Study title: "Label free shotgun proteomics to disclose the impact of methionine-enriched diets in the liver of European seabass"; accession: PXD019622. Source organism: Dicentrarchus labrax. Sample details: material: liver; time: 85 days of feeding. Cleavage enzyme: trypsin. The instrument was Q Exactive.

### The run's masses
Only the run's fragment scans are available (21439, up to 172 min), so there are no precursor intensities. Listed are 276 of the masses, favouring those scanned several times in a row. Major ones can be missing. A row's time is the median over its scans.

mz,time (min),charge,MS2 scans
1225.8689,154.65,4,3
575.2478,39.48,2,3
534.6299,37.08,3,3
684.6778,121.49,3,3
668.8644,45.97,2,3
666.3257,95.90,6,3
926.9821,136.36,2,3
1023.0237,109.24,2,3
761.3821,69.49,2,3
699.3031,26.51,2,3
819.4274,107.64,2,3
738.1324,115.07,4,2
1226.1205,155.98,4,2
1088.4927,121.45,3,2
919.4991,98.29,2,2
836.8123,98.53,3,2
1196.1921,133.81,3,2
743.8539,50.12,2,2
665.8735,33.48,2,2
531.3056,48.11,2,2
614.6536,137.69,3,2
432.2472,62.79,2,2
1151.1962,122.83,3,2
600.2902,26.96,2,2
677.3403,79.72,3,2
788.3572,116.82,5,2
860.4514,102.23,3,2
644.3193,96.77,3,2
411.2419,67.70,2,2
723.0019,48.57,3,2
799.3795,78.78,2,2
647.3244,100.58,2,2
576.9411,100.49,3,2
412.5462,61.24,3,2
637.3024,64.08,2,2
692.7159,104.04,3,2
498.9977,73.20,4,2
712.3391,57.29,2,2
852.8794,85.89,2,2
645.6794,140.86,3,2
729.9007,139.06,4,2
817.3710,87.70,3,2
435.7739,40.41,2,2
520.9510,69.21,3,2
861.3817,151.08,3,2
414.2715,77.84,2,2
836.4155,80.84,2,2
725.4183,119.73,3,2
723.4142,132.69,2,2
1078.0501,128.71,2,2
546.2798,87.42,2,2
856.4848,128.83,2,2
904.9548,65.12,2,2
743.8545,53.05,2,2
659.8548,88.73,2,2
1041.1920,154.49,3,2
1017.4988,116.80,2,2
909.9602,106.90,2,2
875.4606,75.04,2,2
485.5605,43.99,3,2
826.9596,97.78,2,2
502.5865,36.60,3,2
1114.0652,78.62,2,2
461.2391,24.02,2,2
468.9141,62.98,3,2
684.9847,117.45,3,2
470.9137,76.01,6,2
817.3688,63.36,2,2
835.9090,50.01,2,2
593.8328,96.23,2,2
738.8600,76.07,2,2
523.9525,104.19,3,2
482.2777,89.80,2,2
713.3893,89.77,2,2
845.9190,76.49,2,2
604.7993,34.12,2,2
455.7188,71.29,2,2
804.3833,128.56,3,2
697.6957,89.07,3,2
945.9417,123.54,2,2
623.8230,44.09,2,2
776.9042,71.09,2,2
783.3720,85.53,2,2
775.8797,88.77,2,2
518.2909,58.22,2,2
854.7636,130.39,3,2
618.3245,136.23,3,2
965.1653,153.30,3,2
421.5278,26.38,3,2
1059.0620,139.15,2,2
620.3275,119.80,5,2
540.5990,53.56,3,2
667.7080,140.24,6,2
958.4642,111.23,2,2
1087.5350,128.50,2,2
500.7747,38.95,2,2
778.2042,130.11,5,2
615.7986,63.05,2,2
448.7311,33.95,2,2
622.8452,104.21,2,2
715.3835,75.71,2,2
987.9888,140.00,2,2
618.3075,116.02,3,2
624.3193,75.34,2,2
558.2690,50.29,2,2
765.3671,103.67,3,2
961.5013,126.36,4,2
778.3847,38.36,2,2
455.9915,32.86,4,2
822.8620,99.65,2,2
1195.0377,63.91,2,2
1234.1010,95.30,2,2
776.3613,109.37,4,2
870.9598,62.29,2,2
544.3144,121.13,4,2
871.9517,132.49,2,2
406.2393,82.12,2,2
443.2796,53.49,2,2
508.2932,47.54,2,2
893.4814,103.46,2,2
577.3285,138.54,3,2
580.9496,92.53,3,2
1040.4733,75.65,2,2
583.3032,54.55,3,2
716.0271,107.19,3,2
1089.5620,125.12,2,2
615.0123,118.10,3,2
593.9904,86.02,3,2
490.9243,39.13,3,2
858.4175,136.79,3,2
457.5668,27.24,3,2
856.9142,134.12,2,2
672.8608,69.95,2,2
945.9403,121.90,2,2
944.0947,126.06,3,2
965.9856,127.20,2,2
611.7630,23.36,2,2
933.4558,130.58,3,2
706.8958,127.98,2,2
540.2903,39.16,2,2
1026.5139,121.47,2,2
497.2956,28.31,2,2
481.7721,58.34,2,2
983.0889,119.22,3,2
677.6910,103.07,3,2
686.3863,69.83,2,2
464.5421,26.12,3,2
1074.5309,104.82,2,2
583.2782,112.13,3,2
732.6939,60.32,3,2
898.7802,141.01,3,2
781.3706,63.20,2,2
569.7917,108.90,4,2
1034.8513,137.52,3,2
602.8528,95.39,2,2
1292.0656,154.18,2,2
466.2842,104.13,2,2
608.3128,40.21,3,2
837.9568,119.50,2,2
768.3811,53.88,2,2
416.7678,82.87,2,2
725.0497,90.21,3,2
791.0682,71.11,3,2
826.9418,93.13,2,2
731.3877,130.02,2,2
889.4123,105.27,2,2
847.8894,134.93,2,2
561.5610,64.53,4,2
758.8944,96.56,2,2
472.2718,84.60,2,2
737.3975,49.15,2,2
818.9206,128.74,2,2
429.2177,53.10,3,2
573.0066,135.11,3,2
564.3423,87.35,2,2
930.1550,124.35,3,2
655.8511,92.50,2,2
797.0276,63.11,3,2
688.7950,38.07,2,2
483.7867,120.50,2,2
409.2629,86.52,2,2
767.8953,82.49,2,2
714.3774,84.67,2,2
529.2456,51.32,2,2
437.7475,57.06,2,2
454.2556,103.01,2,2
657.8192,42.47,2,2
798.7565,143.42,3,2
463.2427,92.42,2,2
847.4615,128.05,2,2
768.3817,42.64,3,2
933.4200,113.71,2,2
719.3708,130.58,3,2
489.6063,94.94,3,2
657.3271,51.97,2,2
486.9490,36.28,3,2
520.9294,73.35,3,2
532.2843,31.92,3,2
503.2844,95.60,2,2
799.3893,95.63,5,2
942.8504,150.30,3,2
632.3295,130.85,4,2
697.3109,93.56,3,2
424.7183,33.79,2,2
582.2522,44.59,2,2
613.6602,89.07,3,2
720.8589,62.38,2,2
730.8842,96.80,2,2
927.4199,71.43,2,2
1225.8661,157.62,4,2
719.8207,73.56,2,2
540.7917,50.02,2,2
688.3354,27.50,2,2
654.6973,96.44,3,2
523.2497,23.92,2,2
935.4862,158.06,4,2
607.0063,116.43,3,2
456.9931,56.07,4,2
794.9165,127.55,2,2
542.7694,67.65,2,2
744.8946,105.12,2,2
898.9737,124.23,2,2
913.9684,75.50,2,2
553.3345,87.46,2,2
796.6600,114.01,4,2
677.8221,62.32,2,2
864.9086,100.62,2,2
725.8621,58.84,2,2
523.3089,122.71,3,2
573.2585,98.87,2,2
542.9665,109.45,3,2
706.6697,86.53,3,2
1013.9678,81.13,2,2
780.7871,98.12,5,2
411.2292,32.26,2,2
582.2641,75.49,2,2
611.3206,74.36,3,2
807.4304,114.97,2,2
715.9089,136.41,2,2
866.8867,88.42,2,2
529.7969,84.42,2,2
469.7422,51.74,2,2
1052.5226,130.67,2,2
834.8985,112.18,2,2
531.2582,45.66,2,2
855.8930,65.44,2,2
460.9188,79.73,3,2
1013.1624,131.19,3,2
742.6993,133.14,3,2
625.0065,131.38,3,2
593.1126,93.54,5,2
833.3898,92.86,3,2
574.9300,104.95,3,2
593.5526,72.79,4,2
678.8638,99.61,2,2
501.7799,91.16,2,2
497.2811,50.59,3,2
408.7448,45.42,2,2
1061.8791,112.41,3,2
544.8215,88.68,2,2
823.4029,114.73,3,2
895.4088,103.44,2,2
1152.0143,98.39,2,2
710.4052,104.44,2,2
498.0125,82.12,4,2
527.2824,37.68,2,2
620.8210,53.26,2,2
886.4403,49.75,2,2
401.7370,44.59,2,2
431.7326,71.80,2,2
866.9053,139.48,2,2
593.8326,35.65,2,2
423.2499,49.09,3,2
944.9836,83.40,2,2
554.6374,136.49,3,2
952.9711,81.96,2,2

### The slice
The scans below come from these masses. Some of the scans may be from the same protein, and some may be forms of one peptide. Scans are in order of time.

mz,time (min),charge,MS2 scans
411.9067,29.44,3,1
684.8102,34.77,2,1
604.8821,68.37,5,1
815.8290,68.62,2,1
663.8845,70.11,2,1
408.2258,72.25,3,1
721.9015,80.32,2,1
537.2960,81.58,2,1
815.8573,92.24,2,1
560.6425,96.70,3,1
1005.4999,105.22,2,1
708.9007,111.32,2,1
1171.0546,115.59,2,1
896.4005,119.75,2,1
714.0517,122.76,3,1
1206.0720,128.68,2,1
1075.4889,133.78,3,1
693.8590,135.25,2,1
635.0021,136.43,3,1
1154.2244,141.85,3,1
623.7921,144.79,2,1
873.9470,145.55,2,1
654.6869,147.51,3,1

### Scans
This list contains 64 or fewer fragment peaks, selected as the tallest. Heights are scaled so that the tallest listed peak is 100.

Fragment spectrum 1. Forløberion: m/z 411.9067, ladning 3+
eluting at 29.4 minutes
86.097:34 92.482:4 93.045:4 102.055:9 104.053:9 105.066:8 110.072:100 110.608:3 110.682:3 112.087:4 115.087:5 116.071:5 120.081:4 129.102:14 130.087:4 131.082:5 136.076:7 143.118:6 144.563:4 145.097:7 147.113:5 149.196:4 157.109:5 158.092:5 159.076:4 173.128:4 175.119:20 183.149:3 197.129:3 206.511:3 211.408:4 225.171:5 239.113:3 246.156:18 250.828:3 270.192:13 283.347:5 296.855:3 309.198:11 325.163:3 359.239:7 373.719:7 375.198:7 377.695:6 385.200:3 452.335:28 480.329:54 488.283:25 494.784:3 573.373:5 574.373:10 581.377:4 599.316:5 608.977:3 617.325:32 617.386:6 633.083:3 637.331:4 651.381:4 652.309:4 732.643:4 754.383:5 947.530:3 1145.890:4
Explained peaks: 86.097: Imm-L/I | 102.055: Imm-E | 110.072: Imm-H | 112.087: Imm-R-NH3 | 157.109: y1-H2O+ | 158.092: y1-NH3+ | 175.119: y1+ | 246.156: y2+ | 270.192: b2+ | 309.198: b5++ | 373.719: b6++ | 375.198: y3+ | 377.695: y6++ | 452.335: a4+ | 480.329: b4+ | 488.283: y4+ | 494.784: b8++ | 599.316: y5-H2O+ | 617.325: y5+ | 617.386: b5+ | 754.383: y6+
ID: RIPLHELEAR, confident, 99%
Source protein: Mitochondrial-processing peptidase subunit beta (A0A8P4JXU1)

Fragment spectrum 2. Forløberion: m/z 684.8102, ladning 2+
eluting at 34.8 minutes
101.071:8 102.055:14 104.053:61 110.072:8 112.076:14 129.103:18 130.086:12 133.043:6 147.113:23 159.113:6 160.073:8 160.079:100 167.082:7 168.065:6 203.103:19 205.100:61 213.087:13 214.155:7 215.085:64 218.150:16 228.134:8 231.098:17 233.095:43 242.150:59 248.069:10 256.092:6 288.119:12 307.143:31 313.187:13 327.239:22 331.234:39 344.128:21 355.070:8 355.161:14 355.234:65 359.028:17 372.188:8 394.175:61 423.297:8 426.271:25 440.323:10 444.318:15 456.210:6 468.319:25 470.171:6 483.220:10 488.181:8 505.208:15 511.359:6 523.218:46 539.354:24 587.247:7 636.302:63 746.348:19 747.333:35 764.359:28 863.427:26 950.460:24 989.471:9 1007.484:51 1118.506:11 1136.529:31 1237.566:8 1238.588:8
Explained peaks: 101.071: Imm-Q | 102.055: Imm-E | 104.053: Imm-M | 129.103: y1-H2O+ | 130.086: y1-NH3+ | 133.043: Imm-C(cam) | 147.113: y1+ | 203.103: int TE-CO | 205.100: a2+ | 213.087: int TE-H2O | 214.155: int QL-CO | 215.085: b2-H2O+ | 228.134: int VQ | 231.098: int TE | 233.095: b2+ | 242.150: int QL | 248.069: int SC[Carbamidomethyl] | 288.119: int TEG | 307.143: y2+ | 344.128: b3-H2O+ | 372.188: int GSVQ | 394.175: y3+ | 488.181: b5-H2O+ | 505.208: y4-H2O+ | 523.218: y4+ | 587.247: b6-H2O+ | 636.302: y5+ | 746.348: y6-H2O+ | 747.333: y6-NH3+ | 764.359: y6+ | 863.427: y7+ | 950.460: y8+ | 989.471: y9-H2O+ | 1007.484: y9+ | 1118.506: y10-H2O+ | 1136.529: y10+ | 1237.566: y11+
ID: MTEGSVQLESC[Carbamidomethyl]K, confident, 99%
Source protein: Putative protein-lysine deacylase ABHD14B (abhd14b, A0A8C4DBP6)

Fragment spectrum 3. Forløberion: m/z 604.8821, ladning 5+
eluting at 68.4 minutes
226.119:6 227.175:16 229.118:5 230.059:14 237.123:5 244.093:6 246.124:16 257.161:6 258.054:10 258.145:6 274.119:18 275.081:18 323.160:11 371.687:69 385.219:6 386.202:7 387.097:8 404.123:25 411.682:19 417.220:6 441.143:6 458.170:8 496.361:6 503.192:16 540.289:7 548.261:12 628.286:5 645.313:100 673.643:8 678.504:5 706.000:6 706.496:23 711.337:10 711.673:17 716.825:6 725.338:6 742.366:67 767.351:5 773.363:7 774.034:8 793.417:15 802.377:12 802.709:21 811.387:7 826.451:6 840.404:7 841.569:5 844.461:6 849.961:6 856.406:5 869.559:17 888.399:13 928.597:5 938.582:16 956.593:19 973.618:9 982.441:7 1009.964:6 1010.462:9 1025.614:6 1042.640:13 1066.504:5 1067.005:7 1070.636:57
Explained peaks: 257.161: y2-H2O+ | 258.054: b2-NH3+ | 258.145: y2-NH3+ | 275.081: b2+ | 385.219: y3-H2O+ | 386.202: y3-NH3+ | 387.097: b3-NH3+ | 404.123: b3+ | 503.192: b4+ | 540.289: y4+ | 673.643: y16+++ | 711.337: y17+++ | 711.673: y17+++ M+1 | 716.825: y11++ | 767.351: y12++ | 773.363: y18+++ | 802.377: y19+++ | 802.709: y19+++ M+1 | 888.399: y14++ | 1009.964: y16++ | 1010.462: y16++ M+1 | 1066.504: y17++ | 1067.005: y17++ M+1
ID: C[Carbamidomethyl]NEVISWLDKNQTAERDEYEHQQK, fairly confident, 90%
Source protein: Heat shock protein 8 (A0A8P4KLS4)
Probable co-eluting peptide: ILIRPIYSNPPMNGAR, charge 3, m/z 604.67; its peaks: 227.175: b2+ | 417.220: y4+ | 496.361: b4+ | 548.261: y5+ | 645.313: y6+ | 706.496: b6+ | 742.366: y7+ | 856.406: y8+ | 869.559: b7+ | 956.593: b8+ | 1070.636: b9+

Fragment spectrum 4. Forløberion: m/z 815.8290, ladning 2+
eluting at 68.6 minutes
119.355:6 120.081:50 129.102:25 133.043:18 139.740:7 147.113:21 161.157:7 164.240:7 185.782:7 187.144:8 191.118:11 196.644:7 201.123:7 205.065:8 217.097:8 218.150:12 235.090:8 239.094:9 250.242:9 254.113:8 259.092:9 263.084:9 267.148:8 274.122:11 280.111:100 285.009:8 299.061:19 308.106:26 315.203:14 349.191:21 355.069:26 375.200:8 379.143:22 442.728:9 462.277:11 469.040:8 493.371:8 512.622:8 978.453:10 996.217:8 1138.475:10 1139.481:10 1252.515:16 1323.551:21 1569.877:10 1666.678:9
Explained peaks: 120.081: Imm-F | 129.102: y1-H2O+ | 133.043: a1+ | 147.113: y1+ | 201.123: y2-NH3+ | 218.150: y2+ | 259.092: int EE | 280.111: a2+ | 308.106: b2+ | 349.191: y3+ | 379.143: b3+ | 462.277: y4+ | 978.453: y8+ | 1138.475: y9+ | 1139.481: y9+ M+1 | 1252.515: y10+ | 1323.551: y11+
ID: C[Carbamidomethyl]FANC[Carbamidomethyl]EEEELMAK, confident, 99%
Source protein: Retinol dehydrogenase 14b (rdh14b, A0A8C4IAB2)

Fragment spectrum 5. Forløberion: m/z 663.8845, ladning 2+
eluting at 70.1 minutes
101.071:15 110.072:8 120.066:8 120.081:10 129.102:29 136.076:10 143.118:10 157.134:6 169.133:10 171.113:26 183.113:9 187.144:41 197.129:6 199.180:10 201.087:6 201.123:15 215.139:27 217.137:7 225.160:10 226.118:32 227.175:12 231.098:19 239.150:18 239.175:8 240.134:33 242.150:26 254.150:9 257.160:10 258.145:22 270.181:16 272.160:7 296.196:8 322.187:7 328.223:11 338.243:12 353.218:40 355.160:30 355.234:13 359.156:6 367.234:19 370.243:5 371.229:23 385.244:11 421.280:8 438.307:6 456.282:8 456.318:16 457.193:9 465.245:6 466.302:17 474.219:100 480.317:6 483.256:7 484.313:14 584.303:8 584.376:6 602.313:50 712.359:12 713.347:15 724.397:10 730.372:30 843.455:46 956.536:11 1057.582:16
Explained peaks: 101.071: Imm-Q | 120.066: y1+ | 143.118: a2+ | 171.113: b2+ | 183.113: int VT-H2O | 187.144: int TL-CO | 197.129: int TL-H2O | 199.180: int LL-CO | 201.123: int VT | 215.139: int TL | 226.118: int PQ | 227.175: int LL | 231.098: y2-H2O+ | 240.134: int GVT-H2O | 242.150: int LQ | 257.160: int QK | 258.145: int GVT | 270.181: b3+ | 328.223: int TLL | 353.218: b4-H2O+ | 355.160: int PQE | 355.234: int LLQ | 359.156: y3-H2O+ | 370.243: int LQK | 371.229: b4+ | 456.282: int TLLQ | 456.318: a5+ | 457.193: y4-NH3+ | 466.302: b5-H2O+ | 474.219: y4+ | 483.256: int KPQE | 484.313: b5+ | 584.303: y5-H2O+ | 602.313: y5+ | 712.359: y6-H2O+ | 713.347: y6-NH3+ | 730.372: y6+ | 843.455: y7+ | 956.536: y8+ | 1057.582: y9+
ID: LGVTLLQKPQET, confident, 99%
Source protein: Transmembrane protein 14C (tmem14ca, A0A8P4K6B7)

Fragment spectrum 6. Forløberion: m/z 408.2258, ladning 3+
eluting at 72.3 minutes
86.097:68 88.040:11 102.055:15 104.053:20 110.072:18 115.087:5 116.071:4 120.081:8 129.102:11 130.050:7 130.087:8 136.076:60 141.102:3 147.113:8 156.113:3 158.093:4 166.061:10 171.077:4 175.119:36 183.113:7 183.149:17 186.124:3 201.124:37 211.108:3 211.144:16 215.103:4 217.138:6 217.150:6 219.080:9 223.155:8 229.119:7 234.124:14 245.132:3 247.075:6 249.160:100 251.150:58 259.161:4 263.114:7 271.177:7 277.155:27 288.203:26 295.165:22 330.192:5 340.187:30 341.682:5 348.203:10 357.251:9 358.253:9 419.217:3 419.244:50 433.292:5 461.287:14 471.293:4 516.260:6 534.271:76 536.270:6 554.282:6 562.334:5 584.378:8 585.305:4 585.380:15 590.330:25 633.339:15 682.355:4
Explained peaks: 86.097: Imm-L/I | 88.040: Imm-D | 102.055: Imm-E | 104.053: Imm-M | 110.072: Imm-H | 158.093: y1-NH3+ | 175.119: y1+ | 183.149: int PL-CO | 201.124: int EV-CO | 211.108: int EV-H2O | 211.144: int PL | 215.103: int VD | 217.138: int ML-CO | 219.080: int DM-CO | 223.155: a2+ | 229.119: int EV | 245.132: int ML | 247.075: int DM | 251.150: b2+ | 271.177: y2-NH3+ | 288.203: y2+ | 330.192: b3-H2O+ | 340.187: int PLE | 348.203: b3+ | 419.244: y3+ | 433.292: a4+ | 461.287: b4+ | 516.260: y4-H2O+ | 534.271: y4+ | 554.282: int PLEVD | 562.334: a5+ | 590.330: b5+ | 633.339: y5+
ID: LHPLEVDMLR, confident, 99%
Source protein: diphthine methyl ester synthase (dph5, A0A8P4FZE2)

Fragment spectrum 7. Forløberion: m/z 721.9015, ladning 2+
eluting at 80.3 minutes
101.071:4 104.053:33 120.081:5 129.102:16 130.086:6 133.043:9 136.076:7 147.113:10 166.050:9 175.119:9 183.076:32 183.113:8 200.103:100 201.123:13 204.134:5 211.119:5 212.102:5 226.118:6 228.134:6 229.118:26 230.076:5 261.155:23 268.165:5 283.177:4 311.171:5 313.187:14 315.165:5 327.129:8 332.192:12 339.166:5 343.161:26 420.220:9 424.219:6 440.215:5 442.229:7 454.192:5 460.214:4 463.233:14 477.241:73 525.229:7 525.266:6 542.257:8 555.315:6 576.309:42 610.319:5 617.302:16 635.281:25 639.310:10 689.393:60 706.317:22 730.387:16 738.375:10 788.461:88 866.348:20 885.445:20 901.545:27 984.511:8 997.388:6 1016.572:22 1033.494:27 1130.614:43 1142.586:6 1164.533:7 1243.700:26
Explained peaks: 101.071: Imm-Q | 175.119: y1+ | 183.076: b2-NH3+ | 200.103: b2+ | 201.123: int DI-CO | 228.134: int IN | 229.118: int DI | 230.076: int ND | 313.187: b3+ | 343.161: int IND | 420.220: y4+ | 442.229: int NDIV | 460.214: y5-NH3+ | 477.241: y5+ | 525.229: b5-NH3+ | 542.257: b5+ | 576.309: y6+ | 689.393: y7+ | 788.461: y8+ | 901.545: y9+ | 1016.572: y10+ | 1130.614: y11+ | 1243.700: y12+
ID: AQINDIVLVGGSTR, confident, 99%
Source protein: a variant or close relative of Heat shock protein 8 (A0A8P4KLS4)

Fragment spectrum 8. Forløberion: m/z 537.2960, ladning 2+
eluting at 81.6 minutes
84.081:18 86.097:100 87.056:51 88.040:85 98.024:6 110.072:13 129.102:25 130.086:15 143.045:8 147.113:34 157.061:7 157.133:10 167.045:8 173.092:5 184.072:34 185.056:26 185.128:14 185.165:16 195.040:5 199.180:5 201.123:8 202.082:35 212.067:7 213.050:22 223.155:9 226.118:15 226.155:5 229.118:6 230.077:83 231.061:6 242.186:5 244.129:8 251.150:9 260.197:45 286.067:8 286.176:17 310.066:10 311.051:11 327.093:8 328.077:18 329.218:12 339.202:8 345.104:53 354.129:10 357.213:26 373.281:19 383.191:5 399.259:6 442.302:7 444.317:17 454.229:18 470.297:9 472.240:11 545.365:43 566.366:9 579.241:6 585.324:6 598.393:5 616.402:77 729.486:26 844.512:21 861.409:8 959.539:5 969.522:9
Explained peaks: 84.081: Imm-K-NH3 | 86.097: Imm-L/I | 87.056: a1+ | 88.040: Imm-D | 129.102: y1-H2O+ | 130.086: y1-NH3+ | 147.113: y1+ | 157.133: int LA-CO | 173.092: int AT | 185.128: int LA | 201.123: int DL-CO | 202.082: a2+ | 212.067: b2-H2O+ | 213.050: b2-NH3+ | 226.118: int ATA-H2O | 229.118: int DL | 230.077: b2+ | 231.061: int DD | 242.186: y2-H2O+ | 244.129: int ATA | 260.197: y2+ | 286.176: int LAT | 327.093: b3-H2O+ | 328.077: b3-NH3+ | 345.104: b3+ | 357.213: int LATA | 373.281: y3+ | 399.259: int TAIL | 444.317: y4+ | 545.365: y5+ | 598.393: y6-H2O+ | 616.402: y6+ | 729.486: y7+ | 844.512: y8+ | 959.539: y9+
ID: NDDLATAILK, confident, 99%
Source protein: Transitional endoplasmic reticulum ATPase (vcp, A0A8C4HW56)

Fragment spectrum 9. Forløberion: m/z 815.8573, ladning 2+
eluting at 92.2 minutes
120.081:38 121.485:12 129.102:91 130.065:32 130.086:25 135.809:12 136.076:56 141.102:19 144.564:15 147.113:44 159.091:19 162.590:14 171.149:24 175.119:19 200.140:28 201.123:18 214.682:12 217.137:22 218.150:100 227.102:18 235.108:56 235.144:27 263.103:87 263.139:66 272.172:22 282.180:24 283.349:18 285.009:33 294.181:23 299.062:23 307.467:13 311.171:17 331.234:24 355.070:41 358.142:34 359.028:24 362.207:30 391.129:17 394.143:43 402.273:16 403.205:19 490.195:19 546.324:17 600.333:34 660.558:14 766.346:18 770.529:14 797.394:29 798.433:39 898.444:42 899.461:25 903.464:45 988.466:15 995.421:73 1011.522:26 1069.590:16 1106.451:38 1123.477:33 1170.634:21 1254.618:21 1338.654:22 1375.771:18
Explained peaks: none made
ID: unknown
Seems to contain ions of: YVVVTGITPTPLGEGK, charge 2, m/z 815.96; its peaks: 147.113: y1+ | 263.139: b2+ | 362.207: b3+ | 600.333: y6+ | 798.433: y8+ | 1069.590: y11+ | 1170.634: y12+

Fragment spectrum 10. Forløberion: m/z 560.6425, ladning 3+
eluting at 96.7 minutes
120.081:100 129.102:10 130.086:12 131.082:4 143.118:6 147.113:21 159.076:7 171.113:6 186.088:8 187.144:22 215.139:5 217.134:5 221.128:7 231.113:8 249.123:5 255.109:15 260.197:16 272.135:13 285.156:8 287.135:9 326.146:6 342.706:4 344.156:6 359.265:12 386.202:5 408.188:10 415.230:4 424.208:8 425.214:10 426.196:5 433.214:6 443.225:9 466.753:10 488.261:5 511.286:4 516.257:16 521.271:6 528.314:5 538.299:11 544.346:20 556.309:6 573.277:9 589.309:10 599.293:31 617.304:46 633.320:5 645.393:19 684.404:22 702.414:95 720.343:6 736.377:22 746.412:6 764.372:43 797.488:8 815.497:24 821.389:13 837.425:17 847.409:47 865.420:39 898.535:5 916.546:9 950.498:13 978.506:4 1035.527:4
Explained peaks: none made
ID: none found

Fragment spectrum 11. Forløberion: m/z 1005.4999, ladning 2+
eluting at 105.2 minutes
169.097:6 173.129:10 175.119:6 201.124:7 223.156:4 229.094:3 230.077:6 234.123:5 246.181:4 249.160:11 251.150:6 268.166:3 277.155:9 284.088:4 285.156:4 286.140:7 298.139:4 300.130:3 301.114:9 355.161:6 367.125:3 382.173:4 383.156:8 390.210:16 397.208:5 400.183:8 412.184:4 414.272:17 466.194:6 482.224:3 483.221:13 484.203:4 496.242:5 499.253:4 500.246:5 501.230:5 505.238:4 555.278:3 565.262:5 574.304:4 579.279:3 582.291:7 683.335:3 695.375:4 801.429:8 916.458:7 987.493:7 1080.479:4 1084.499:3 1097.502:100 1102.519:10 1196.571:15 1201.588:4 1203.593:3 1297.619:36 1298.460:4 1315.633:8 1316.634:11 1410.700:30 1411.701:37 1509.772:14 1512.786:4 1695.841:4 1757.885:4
Explained peaks: 169.097: int PA | 173.129: a2+ | 175.119: y1+ | 201.124: b2+ | 230.077: int NN[Deamidated] | 268.166: int VPA | 286.140: int N[Deamidated]AV | 298.139: b3-NH3+ | 301.114: int NN[Deamidated]A | 382.173: int AYF | 390.210: y3+ | 400.183: int VNN[Deamidated]A | 412.184: b4-H2O+ | 483.221: b5-H2O+ | 484.203: b5-NH3+ | 501.230: b5+ | 505.238: y4+ | 582.291: b6-H2O+ | 695.375: b7-H2O+ | 1080.479: y9-NH3+ | 1097.502: y9+ | 1196.571: y10+ | 1297.619: y11+ | 1410.700: y12+ | 1411.701: y12+ M+1 | 1509.772: y13+ | 1695.841: y15+
ID: TVNN[Deamidated]AVITVPAYFNDSQR, leaning, 65%; else TVN[Deamidated]NAVITVPAYFNDSQR, doubtful, 35%
Source protein: Heat shock protein 8 (A0A8P4KLS4)

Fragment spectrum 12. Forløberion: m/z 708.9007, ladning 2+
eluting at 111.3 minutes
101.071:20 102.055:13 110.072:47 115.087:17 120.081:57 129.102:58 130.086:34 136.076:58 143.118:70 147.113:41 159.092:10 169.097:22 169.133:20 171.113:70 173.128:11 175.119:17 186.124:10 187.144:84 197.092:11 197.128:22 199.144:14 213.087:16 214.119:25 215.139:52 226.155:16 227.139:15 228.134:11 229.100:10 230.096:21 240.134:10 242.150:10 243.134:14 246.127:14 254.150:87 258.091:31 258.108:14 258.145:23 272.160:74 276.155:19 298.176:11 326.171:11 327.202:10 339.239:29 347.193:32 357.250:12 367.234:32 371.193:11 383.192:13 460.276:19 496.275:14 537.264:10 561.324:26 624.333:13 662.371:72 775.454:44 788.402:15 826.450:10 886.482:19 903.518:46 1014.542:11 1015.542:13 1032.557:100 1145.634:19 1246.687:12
Explained peaks: 101.071: Imm-Q | 102.055: Imm-E | 129.102: y1-H2O+ | 130.086: y1-NH3+ | 143.118: a2+ | 147.113: y1+ | 171.113: b2+ | 187.144: int LT-CO | 197.128: int LT-H2O | 215.139: int LT | 242.150: int QL | 243.134: int IE | 254.150: b3-H2O+ | 258.108: int EQ | 258.145: y2-H2O+ | 272.160: b3+ | 276.155: y2+ | 347.193: y3+ | 367.234: b4-H2O+ | 371.193: int IEQ | 460.276: y4+ | 496.275: b5-H2O+ | 561.324: y5+ | 624.333: b6-H2O+ | 662.371: y6+ | 775.454: y7+ | 886.482: y8-NH3+ | 903.518: y8+ | 1014.542: y9-H2O+ | 1015.542: y9-H2O+ M+1 | 1032.557: y9+ | 1145.634: y10+ | 1246.687: y11+
ID: GLTIEQLTTLAEK, confident, 99%
Source protein: Signal transducer and activator of transcription (stat3, A0A8C4HUY8)

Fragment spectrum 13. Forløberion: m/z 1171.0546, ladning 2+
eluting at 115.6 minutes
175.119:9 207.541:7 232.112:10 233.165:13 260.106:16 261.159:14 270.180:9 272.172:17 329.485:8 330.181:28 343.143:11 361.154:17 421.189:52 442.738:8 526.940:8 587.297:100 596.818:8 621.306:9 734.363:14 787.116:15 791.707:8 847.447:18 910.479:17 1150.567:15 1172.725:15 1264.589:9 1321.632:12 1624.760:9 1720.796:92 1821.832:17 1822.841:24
Explained peaks: 175.119: y1+ | 232.112: int C[Carbamidomethyl]V-CO | 233.165: a2+ | 260.106: int C[Carbamidomethyl]V | 261.159: b2+ | 272.172: y2+ | 343.143: int C[Carbamidomethyl]VT-H2O | 361.154: int C[Carbamidomethyl]VT | 421.189: b3+ | 587.297: y5+ | 621.306: b5+ | 734.363: y6+ | 847.447: y7+ | 1150.567: y10+ | 1264.589: y11+ | 1321.632: y12+ | 1720.796: y16+ | 1821.832: y17+ | 1822.841: y17+ M+1
ID: FIC[Carbamidomethyl]VTPTNSGNTSDLFPMSPR, confident, 99%
Source protein: Signal transducer and activator of transcription (stat3, A0A8C4HUY8)

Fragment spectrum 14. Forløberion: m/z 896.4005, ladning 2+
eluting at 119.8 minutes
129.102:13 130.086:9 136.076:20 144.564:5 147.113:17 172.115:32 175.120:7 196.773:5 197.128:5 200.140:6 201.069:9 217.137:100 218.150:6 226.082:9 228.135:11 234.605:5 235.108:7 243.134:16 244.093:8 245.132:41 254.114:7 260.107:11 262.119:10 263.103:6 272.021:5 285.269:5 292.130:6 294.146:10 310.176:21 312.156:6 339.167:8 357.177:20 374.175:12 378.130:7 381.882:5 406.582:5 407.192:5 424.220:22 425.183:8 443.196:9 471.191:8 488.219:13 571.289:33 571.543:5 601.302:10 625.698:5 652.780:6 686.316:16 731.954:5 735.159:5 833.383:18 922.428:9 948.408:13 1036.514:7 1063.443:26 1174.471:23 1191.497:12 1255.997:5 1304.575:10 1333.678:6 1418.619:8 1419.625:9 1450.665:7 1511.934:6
Explained peaks: 129.102: y1-H2O+ | 130.086: y1-NH3+ | 136.076: Imm-Y | 147.113: y1+ | 200.140: int NL-CO | 217.137: a2+ | 226.082: int EN-H2O | 228.135: int NL | 235.108: int DF-CO | 243.134: int LE | 244.093: int EN | 245.132: b2+ | 262.119: int FN | 263.103: int DF | 310.176: y2+ | 339.167: int LEN-H2O | 357.177: int LEN | 374.175: b3+ | 378.130: int DDF | 407.192: y3-NH3+ | 424.220: y3+ | 425.183: int FNY | 471.191: b4-NH3+ | 488.219: b4+ | 571.289: y4+ | 601.302: b5+ | 686.316: y5+ | 833.383: y6+ | 948.408: y7+ | 1063.443: y8+ | 1174.471: y9-NH3+ | 1191.497: y9+ | 1304.575: y10+ | 1418.619: y11+ | 1419.625: y11+ M+1
ID: MLENLQDDFDFNYK, confident, 99%
Source protein: Signal transducer and activator of transcription (stat3, A0A8C4HUY8)

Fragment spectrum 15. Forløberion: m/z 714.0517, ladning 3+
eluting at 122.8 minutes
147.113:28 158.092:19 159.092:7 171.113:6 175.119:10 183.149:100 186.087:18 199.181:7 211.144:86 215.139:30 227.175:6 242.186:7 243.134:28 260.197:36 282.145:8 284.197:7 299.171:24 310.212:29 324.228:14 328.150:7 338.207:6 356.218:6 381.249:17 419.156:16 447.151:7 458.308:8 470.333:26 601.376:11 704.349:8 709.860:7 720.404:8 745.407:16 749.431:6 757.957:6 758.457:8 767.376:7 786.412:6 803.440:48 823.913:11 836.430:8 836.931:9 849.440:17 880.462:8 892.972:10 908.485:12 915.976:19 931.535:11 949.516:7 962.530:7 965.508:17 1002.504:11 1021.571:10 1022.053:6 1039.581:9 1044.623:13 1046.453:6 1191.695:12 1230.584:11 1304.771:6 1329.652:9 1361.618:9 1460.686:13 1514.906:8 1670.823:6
Explained peaks: 147.113: y1+ | 215.139: a2+ | 242.186: y2-H2O+ | 243.134: b2+ | 260.197: y2+ | 338.207: b3-H2O+ | 356.218: b3+ | 745.407: y7+ | 836.430: y15++ | 836.931: y15++ M+1 | 892.972: y16++ | 908.485: b8-H2O+ | 949.516: y17++ | 1002.504: y9+ | 1021.571: b9-H2O+ | 1039.581: b9+
ID: ELILADRDLVEQGADEILK, fairly confident, 90%
Source protein: diphthine methyl ester synthase (dph5, A0A8P4FZE2)
Probable co-eluting peptide: PLVALLDGRDC[Carbamidomethyl]TVEMPILK, charge 3, m/z 714.06; its peaks: 211.144: b2+ | 310.212: b3+ | 381.249: b4+ | 470.333: y4+ | 601.376: y5+ | 1670.823: b15+

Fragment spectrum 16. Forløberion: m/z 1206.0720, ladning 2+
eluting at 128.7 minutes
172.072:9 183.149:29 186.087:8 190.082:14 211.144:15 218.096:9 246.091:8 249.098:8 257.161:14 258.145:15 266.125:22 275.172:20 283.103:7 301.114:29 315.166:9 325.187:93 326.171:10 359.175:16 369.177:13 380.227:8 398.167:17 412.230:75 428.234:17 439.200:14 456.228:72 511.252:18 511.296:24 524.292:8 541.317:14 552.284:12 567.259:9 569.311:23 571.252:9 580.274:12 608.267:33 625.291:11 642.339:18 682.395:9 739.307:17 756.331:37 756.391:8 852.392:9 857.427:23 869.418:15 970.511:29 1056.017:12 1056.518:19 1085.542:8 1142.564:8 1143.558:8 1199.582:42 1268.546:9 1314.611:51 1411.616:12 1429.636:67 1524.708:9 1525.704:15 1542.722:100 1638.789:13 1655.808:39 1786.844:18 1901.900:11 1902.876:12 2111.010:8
Explained peaks: 183.149: int PL-CO | 186.087: int GQ | 211.144: int PL | 218.096: int NM-CO | 246.091: int NM | 257.161: y2-H2O+ | 258.145: y2-NH3+ | 266.125: int HQ | 275.172: y2+ | 283.103: b3-H2O+ | 301.114: b3+ | 325.187: int PLN | 359.175: int LNM | 398.167: b4+ | 412.230: y3+ | 456.228: int PLNM | 511.252: b5+ | 511.296: y4+ | 569.311: int PLNMI | 608.267: b6-NH3+ | 625.291: b6+ | 642.339: y5+ | 682.395: int PLNMIL | 739.307: b7-NH3+ | 756.331: b7+ | 852.392: b8-NH3+ | 857.427: y7+ | 869.418: b8+ | 970.511: y8+ | 1056.017: y19++ | 1056.518: y19++ M+1 | 1085.542: y9+ | 1142.564: y10+ | 1143.558: y10+ M+1 | 1199.582: y11+ | 1314.611: y12+ | 1411.616: y13-H2O+ | 1429.636: y13+ | 1524.708: y14-H2O+ | 1525.704: y14-NH3+ | 1542.722: y14+ | 1638.789: y15-NH3+ | 1655.808: y15+ | 1786.844: y16+ | 2111.010: y19+
ID: DGQPLNMILDDGGDLTNMVHQK, confident, 99%
Source protein: adenosylhomocysteinase (ahcy, A0A8C4GPH7)

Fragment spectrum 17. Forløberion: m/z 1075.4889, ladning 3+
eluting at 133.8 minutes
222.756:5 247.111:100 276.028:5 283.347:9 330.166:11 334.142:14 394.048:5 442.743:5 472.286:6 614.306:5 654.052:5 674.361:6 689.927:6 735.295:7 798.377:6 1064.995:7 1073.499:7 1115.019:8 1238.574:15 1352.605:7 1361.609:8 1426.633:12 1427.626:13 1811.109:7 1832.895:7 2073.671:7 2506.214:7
Explained peaks: 247.111: y2+ | 330.166: b3+ | 334.142: y3+ | 798.377: b7+ | 1064.995: b20-NH3++ | 1073.499: b20++ | 1115.019: b21-H2O++ | 1352.605: b25-NH3++ | 1426.633: b13+ | 1427.626: b13+ M+1
ID: TLDSLMHNEAEANPGHLDSLTLDMDVASPM, tentative, 60%; else other, tentative, 40%
Source protein: Signal transducer and activator of transcription (stat3, A0A8C4HUY8), if the peptide is right

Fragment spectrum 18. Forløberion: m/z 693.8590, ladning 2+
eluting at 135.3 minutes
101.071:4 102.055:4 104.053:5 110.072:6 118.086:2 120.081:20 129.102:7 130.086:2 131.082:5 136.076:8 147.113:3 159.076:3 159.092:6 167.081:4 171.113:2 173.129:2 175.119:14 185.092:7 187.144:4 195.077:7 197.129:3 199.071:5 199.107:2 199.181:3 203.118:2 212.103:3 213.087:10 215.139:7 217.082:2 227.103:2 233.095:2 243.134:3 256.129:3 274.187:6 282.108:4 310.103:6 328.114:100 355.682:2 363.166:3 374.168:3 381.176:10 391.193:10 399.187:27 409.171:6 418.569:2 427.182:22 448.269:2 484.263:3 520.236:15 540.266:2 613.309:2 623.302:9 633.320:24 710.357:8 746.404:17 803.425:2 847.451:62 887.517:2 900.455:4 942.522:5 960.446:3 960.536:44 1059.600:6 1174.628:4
Explained peaks: none made
ID: no peptide assigned

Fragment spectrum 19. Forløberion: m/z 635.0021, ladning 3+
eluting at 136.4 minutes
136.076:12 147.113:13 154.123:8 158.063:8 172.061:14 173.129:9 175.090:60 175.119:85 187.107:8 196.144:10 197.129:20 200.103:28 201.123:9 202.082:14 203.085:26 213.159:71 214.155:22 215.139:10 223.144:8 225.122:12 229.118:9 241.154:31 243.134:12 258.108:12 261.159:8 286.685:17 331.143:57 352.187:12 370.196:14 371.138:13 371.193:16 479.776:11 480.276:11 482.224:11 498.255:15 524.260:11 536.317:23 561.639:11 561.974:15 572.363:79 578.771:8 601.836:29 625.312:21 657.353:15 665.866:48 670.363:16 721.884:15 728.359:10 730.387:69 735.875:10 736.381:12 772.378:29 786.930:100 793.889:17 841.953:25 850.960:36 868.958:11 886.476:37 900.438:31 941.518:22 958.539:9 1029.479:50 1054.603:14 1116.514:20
Explained peaks: 173.129: int LS-CO | 175.090: a2+ | 175.119: y1+ | 200.103: int AQ | 201.123: int LS | 203.085: b2+ | 215.139: int LE-CO | 225.122: int LE-H2O | 229.118: int LD | 243.134: int LE | 258.108: int EQ | 286.685: y4++ | 331.143: b3+ | 371.193: int QLE | 479.776: y8++ | 480.276: y8++ M+1 | 536.317: y9++ | 572.363: y4+ | 601.836: y10++ | 657.353: y11-NH3++ | 665.866: y11++ | 670.363: y5-NH3+ | 730.387: y12++ | 786.930: y13++ | 841.953: y14-H2O++ | 850.960: y14++ | 886.476: y15++ | 941.518: y8-NH3+ | 958.539: y8+ | 1054.603: y9-NH3+
ID: MAQLEQMLSALDQLRR, confident, 99%
Source protein: Signal transducer and activator of transcription (stat3, A0A8C4HUY8)

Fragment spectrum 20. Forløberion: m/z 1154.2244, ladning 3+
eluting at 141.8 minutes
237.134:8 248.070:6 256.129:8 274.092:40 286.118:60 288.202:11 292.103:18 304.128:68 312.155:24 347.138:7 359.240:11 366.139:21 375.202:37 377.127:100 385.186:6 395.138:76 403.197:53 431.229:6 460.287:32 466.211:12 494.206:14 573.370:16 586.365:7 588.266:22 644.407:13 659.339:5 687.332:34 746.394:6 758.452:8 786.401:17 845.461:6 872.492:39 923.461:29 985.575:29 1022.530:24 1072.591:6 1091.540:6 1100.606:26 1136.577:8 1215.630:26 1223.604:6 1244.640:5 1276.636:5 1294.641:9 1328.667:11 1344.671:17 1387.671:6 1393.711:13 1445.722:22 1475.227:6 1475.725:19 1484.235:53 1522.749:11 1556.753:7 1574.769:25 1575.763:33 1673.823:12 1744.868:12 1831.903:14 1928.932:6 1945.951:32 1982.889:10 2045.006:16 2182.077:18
Explained peaks: 237.134: int VH | 248.070: int SC[Carbamidomethyl] | 288.202: y2+ | 312.155: int PVD | 347.138: int SC[Carbamidomethyl]V | 359.240: y3+ | 377.127: b3-H2O+ | 395.138: b3+ | 460.287: y4+ | 466.211: a4+ | 494.206: b4+ | 573.370: y5+ | 588.266: int PVDFE | 644.407: y6+ | 687.332: int PVDFEV | 758.452: y7+ | 872.492: y8+ | 985.575: y9+ | 1091.540: y20++ | 1100.606: y10+ | 1215.630: y11+ | 1328.667: y24++ | 1344.671: y12+ | 1445.722: y13+ | 1475.227: y27-H2O++ | 1475.725: y27-NH3++ | 1484.235: y27++ | 1556.753: y14-H2O+ | 1574.769: y14+ | 1575.763: y14+ M+1 | 1673.823: y15+ | 1744.868: y16+ | 1831.903: y17+ | 1928.932: y18-NH3+ | 1945.951: y18+ | 2045.006: y19+ | 2182.077: y20+
ID: FSC[Carbamidomethyl]VPVDFEVVHVNSAVETEDDINNAITAIR, confident, 99%
Source protein: Isocitrate dehydrogenase [NAD] subunit, mitochondrial (idh3g, A0A8P4JWD1)

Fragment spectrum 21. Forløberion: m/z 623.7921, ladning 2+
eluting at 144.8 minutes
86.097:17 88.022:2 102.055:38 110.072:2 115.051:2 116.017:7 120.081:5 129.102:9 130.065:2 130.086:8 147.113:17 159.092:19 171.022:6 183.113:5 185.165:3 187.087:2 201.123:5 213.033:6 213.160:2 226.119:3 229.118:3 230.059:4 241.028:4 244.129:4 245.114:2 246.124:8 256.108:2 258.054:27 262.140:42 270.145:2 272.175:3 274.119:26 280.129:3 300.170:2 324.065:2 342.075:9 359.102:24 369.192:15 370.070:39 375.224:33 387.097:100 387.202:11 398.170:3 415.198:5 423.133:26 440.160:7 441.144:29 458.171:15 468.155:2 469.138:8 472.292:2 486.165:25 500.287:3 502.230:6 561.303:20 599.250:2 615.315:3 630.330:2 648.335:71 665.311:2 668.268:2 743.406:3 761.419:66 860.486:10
Explained peaks: 86.097: Imm-L/I | 102.055: Imm-E | 116.017: a1+ | 129.102: y1-H2O+ | 130.086: y1-NH3+ | 147.113: y1+ | 159.092: Imm-W | 183.113: int IS-H2O | 185.165: int VI-CO | 201.123: int IS | 213.160: int VI | 229.118: int EV | 230.059: a2+ | 241.028: b2-NH3+ | 244.129: y2-H2O+ | 245.114: y2-NH3+ | 246.124: int SW-CO | 256.108: int SW-H2O | 258.054: b2+ | 262.140: y2+ | 272.175: int WL-CO | 274.119: int SW | 300.170: int WL | 359.102: a3+ | 369.192: int ISW-H2O | 370.070: b3-NH3+ | 375.224: y3+ | 387.097: b3+ | 387.202: int ISW | 415.198: int WLD | 458.171: a4+ | 468.155: b4-H2O+ | 469.138: b4-NH3+ | 486.165: b4+ | 500.287: int ISWL | 502.230: int SWLD | 561.303: y4+ | 599.250: b5+ | 630.330: y5-H2O+ | 648.335: y5+ | 668.268: b6-H2O+ | 743.406: y6-H2O+ | 761.419: y6+ | 860.486: y7+
ID: C[Pyro-carbamidomethyl]NEVISWLDK, leaning, 75%; else other, doubtful, 25%
Source protein: Heat shock protein 8 (A0A8P4KLS4), if the peptide is right

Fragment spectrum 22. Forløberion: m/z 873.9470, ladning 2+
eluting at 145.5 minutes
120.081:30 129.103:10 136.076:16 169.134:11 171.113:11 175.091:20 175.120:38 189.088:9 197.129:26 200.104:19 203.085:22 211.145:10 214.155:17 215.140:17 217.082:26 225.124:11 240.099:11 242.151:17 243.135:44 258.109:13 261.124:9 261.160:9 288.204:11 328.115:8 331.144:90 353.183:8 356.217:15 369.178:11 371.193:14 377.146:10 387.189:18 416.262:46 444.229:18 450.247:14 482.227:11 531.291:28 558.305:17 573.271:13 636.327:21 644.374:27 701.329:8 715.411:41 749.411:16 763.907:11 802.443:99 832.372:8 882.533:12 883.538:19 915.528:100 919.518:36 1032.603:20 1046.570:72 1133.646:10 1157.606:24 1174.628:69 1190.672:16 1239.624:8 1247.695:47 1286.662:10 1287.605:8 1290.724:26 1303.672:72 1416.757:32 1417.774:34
Relative to scan 19, the neutral mass is about 156.11 Da lighter. The peaks in common include that scan's b2+, b3+ and y1+. Shifted by that mass: scan 19's y4+ to 416.262 (y3+ here), y8+ to 802.443 (y7+ here).
Explained peaks: 175.091: a2+ | 175.120: y1+ | 200.104: int AQ | 203.085: b2+ | 214.155: int QL-CO | 215.140: int LE-CO | 225.124: int LE-H2O | 240.099: int EQ-H2O | 242.151: int QL | 243.135: int LE | 258.109: int EQ | 288.204: y2+ | 331.144: b3+ | 353.183: int QLE-H2O | 371.193: int QLE | 416.262: y3+ | 444.229: b4+ | 531.291: y4+ | 573.271: b5+ | 644.374: y5+ | 701.329: b6+ | 715.411: y6+ | 763.907: y13-H2O++ | 802.443: y7+ | 832.372: b7+ | 915.528: y8+ | 1046.570: y9+ | 1157.606: y10-NH3+ | 1174.628: y10+ | 1303.672: y11+ | 1416.757: y12+
ID: MAQLEQMLSALDQLR, confident, 99%
Source protein: Signal transducer and activator of transcription (stat3, A0A8C4HUY8)
Probable co-eluting peptide: SEIGLGGTLGLLWFQR, charge 2, m/z 873.98; its peaks: 217.082: b2+ | 387.189: b4+ | 450.247: y3+ | 636.327: y4+ | 749.411: y5+ | 919.518: y7+ | 1032.603: y8+ | 1133.646: y9+ | 1190.672: y10+ | 1247.695: y11+

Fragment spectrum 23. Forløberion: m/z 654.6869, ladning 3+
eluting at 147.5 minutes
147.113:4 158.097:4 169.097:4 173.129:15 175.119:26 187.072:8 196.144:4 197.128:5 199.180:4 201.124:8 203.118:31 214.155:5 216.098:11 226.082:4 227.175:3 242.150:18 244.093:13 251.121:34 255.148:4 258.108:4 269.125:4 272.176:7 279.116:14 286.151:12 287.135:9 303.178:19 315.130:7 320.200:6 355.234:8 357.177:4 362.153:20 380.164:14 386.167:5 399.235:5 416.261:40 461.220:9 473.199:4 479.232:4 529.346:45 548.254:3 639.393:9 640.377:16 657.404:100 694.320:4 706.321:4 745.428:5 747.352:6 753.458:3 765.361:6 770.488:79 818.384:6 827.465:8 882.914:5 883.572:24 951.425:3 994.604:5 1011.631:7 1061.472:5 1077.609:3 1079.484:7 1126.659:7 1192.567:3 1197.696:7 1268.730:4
Explained peaks: 173.129: int TV-CO | 175.119: y1+ | 187.072: int AD | 199.180: int LI-CO | 201.124: int TV | 214.155: int QL-CO | 216.098: int SQ | 227.175: int LI | 242.150: int QL | 244.093: int DQ | 251.121: a2+ | 258.108: int AAD | 269.125: int SQA-H2O | 279.116: b2+ | 286.151: y2-NH3+ | 287.135: int SQA | 303.178: y2+ | 315.130: int ADQ | 355.234: int QLI | 357.177: int DQL | 362.153: b3-H2O+ | 380.164: b3+ | 386.167: int QAAD | 399.235: y3-NH3+ | 416.261: y3+ | 461.220: b4-H2O+ | 479.232: b4+ | 529.346: y4+ | 548.254: b5-H2O+ | 640.377: y5-NH3+ | 657.404: y5+ | 694.320: b6+ | 747.352: b7-H2O+ | 753.458: y6-NH3+ | 765.361: b7+ | 770.488: y6+ | 818.384: b8-H2O+ | 883.572: y7+ | 951.425: b9+ | 994.604: y8-NH3+ | 1011.631: y8+ | 1061.472: b10-H2O+ | 1079.484: b10+ | 1126.659: y9+ | 1192.567: b11+ | 1197.696: y10+ | 1268.730: y11+
ID: FMTVSQAADQLIQIIQR, confident, 99%
Source protein: diphthine methyl ester synthase (dph5, A0A8P4FZE2)

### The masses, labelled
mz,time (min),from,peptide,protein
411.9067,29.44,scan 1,RIPLHELEAR,Mitochondrial-processing peptidase subunit beta (A0A8P4JXU1)
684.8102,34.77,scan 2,MTEGSVQLESC[Carbamidomethyl]K,abhd14b
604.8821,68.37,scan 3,C[Carbamidomethyl]NEVISWLDKNQTAERDEYEHQQK,Heat shock protein 8 (A0A8P4KLS4)
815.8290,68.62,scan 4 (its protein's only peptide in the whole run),C[Carbamidomethyl]FANC[Carbamidomethyl]EEEELMAK,rdh14b (rests on one peptide)
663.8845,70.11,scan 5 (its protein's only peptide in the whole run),LGVTLLQKPQET,tmem14ca (rests on one peptide)
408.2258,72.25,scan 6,LHPLEVDMLR,dph5
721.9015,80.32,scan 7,AQINDIVLVGGSTR,a variant or close relative of Heat shock protein 8 (A0A8P4KLS4)
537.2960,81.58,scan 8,NDDLATAILK,vcp
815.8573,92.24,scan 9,unknown,-
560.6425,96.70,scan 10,unknown,-
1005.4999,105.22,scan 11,TVNN[Deamidated]AVITVPAYFNDSQR (site uncertain),Heat shock protein 8 (A0A8P4KLS4)
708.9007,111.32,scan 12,GLTIEQLTTLAEK,stat3
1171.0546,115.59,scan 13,FIC[Carbamidomethyl]VTPTNSGNTSDLFPMSPR,stat3
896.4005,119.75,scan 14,MLENLQDDFDFNYK,stat3
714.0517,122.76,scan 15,ELILADRDLVEQGADEILK,dph5
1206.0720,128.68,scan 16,DGQPLNMILDDGGDLTNMVHQK,ahcy
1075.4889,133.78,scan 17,TLDSLMHNEAEANPGHLDSLTLDMDVASPM (uncertain),"stat3, if the peptide is right"
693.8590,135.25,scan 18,unknown,-
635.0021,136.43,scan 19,MAQLEQMLSALDQLRR,stat3
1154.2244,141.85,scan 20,FSC[Carbamidomethyl]VPVDFEVVHVNSAVETEDDINNAITAIR,idh3g
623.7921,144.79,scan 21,C[Pyro-carbamidomethyl]NEVISWLDK (uncertain),"Heat shock protein 8 (A0A8P4KLS4), if the peptide is right"
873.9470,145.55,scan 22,MAQLEQMLSALDQLR,stat3
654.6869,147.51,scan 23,FMTVSQAADQLIQIIQR,dph5

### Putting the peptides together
- Scans 3, 7 and 11: 3 peptides of Heat shock protein 8 (A0A8P4KLS4) or of its close relatives. Scan 21 may belong here too.
- Scans 6, 15 and 23: 3 peptides of diphthine methyl ester synthase (dph5, A0A8P4FZE2). These scans cover residues 52-70, 187-203 and 258-267 of its 288 residues.
- Scans 12, 13, 14, 19 and 22: 5 peptides of Signal transducer and activator of transcription (stat3, A0A8C4HUY8). These scans cover residues 163-176, 201-216, 520-532 and 714-734 of its 764 residues. Scan 17 may belong here too.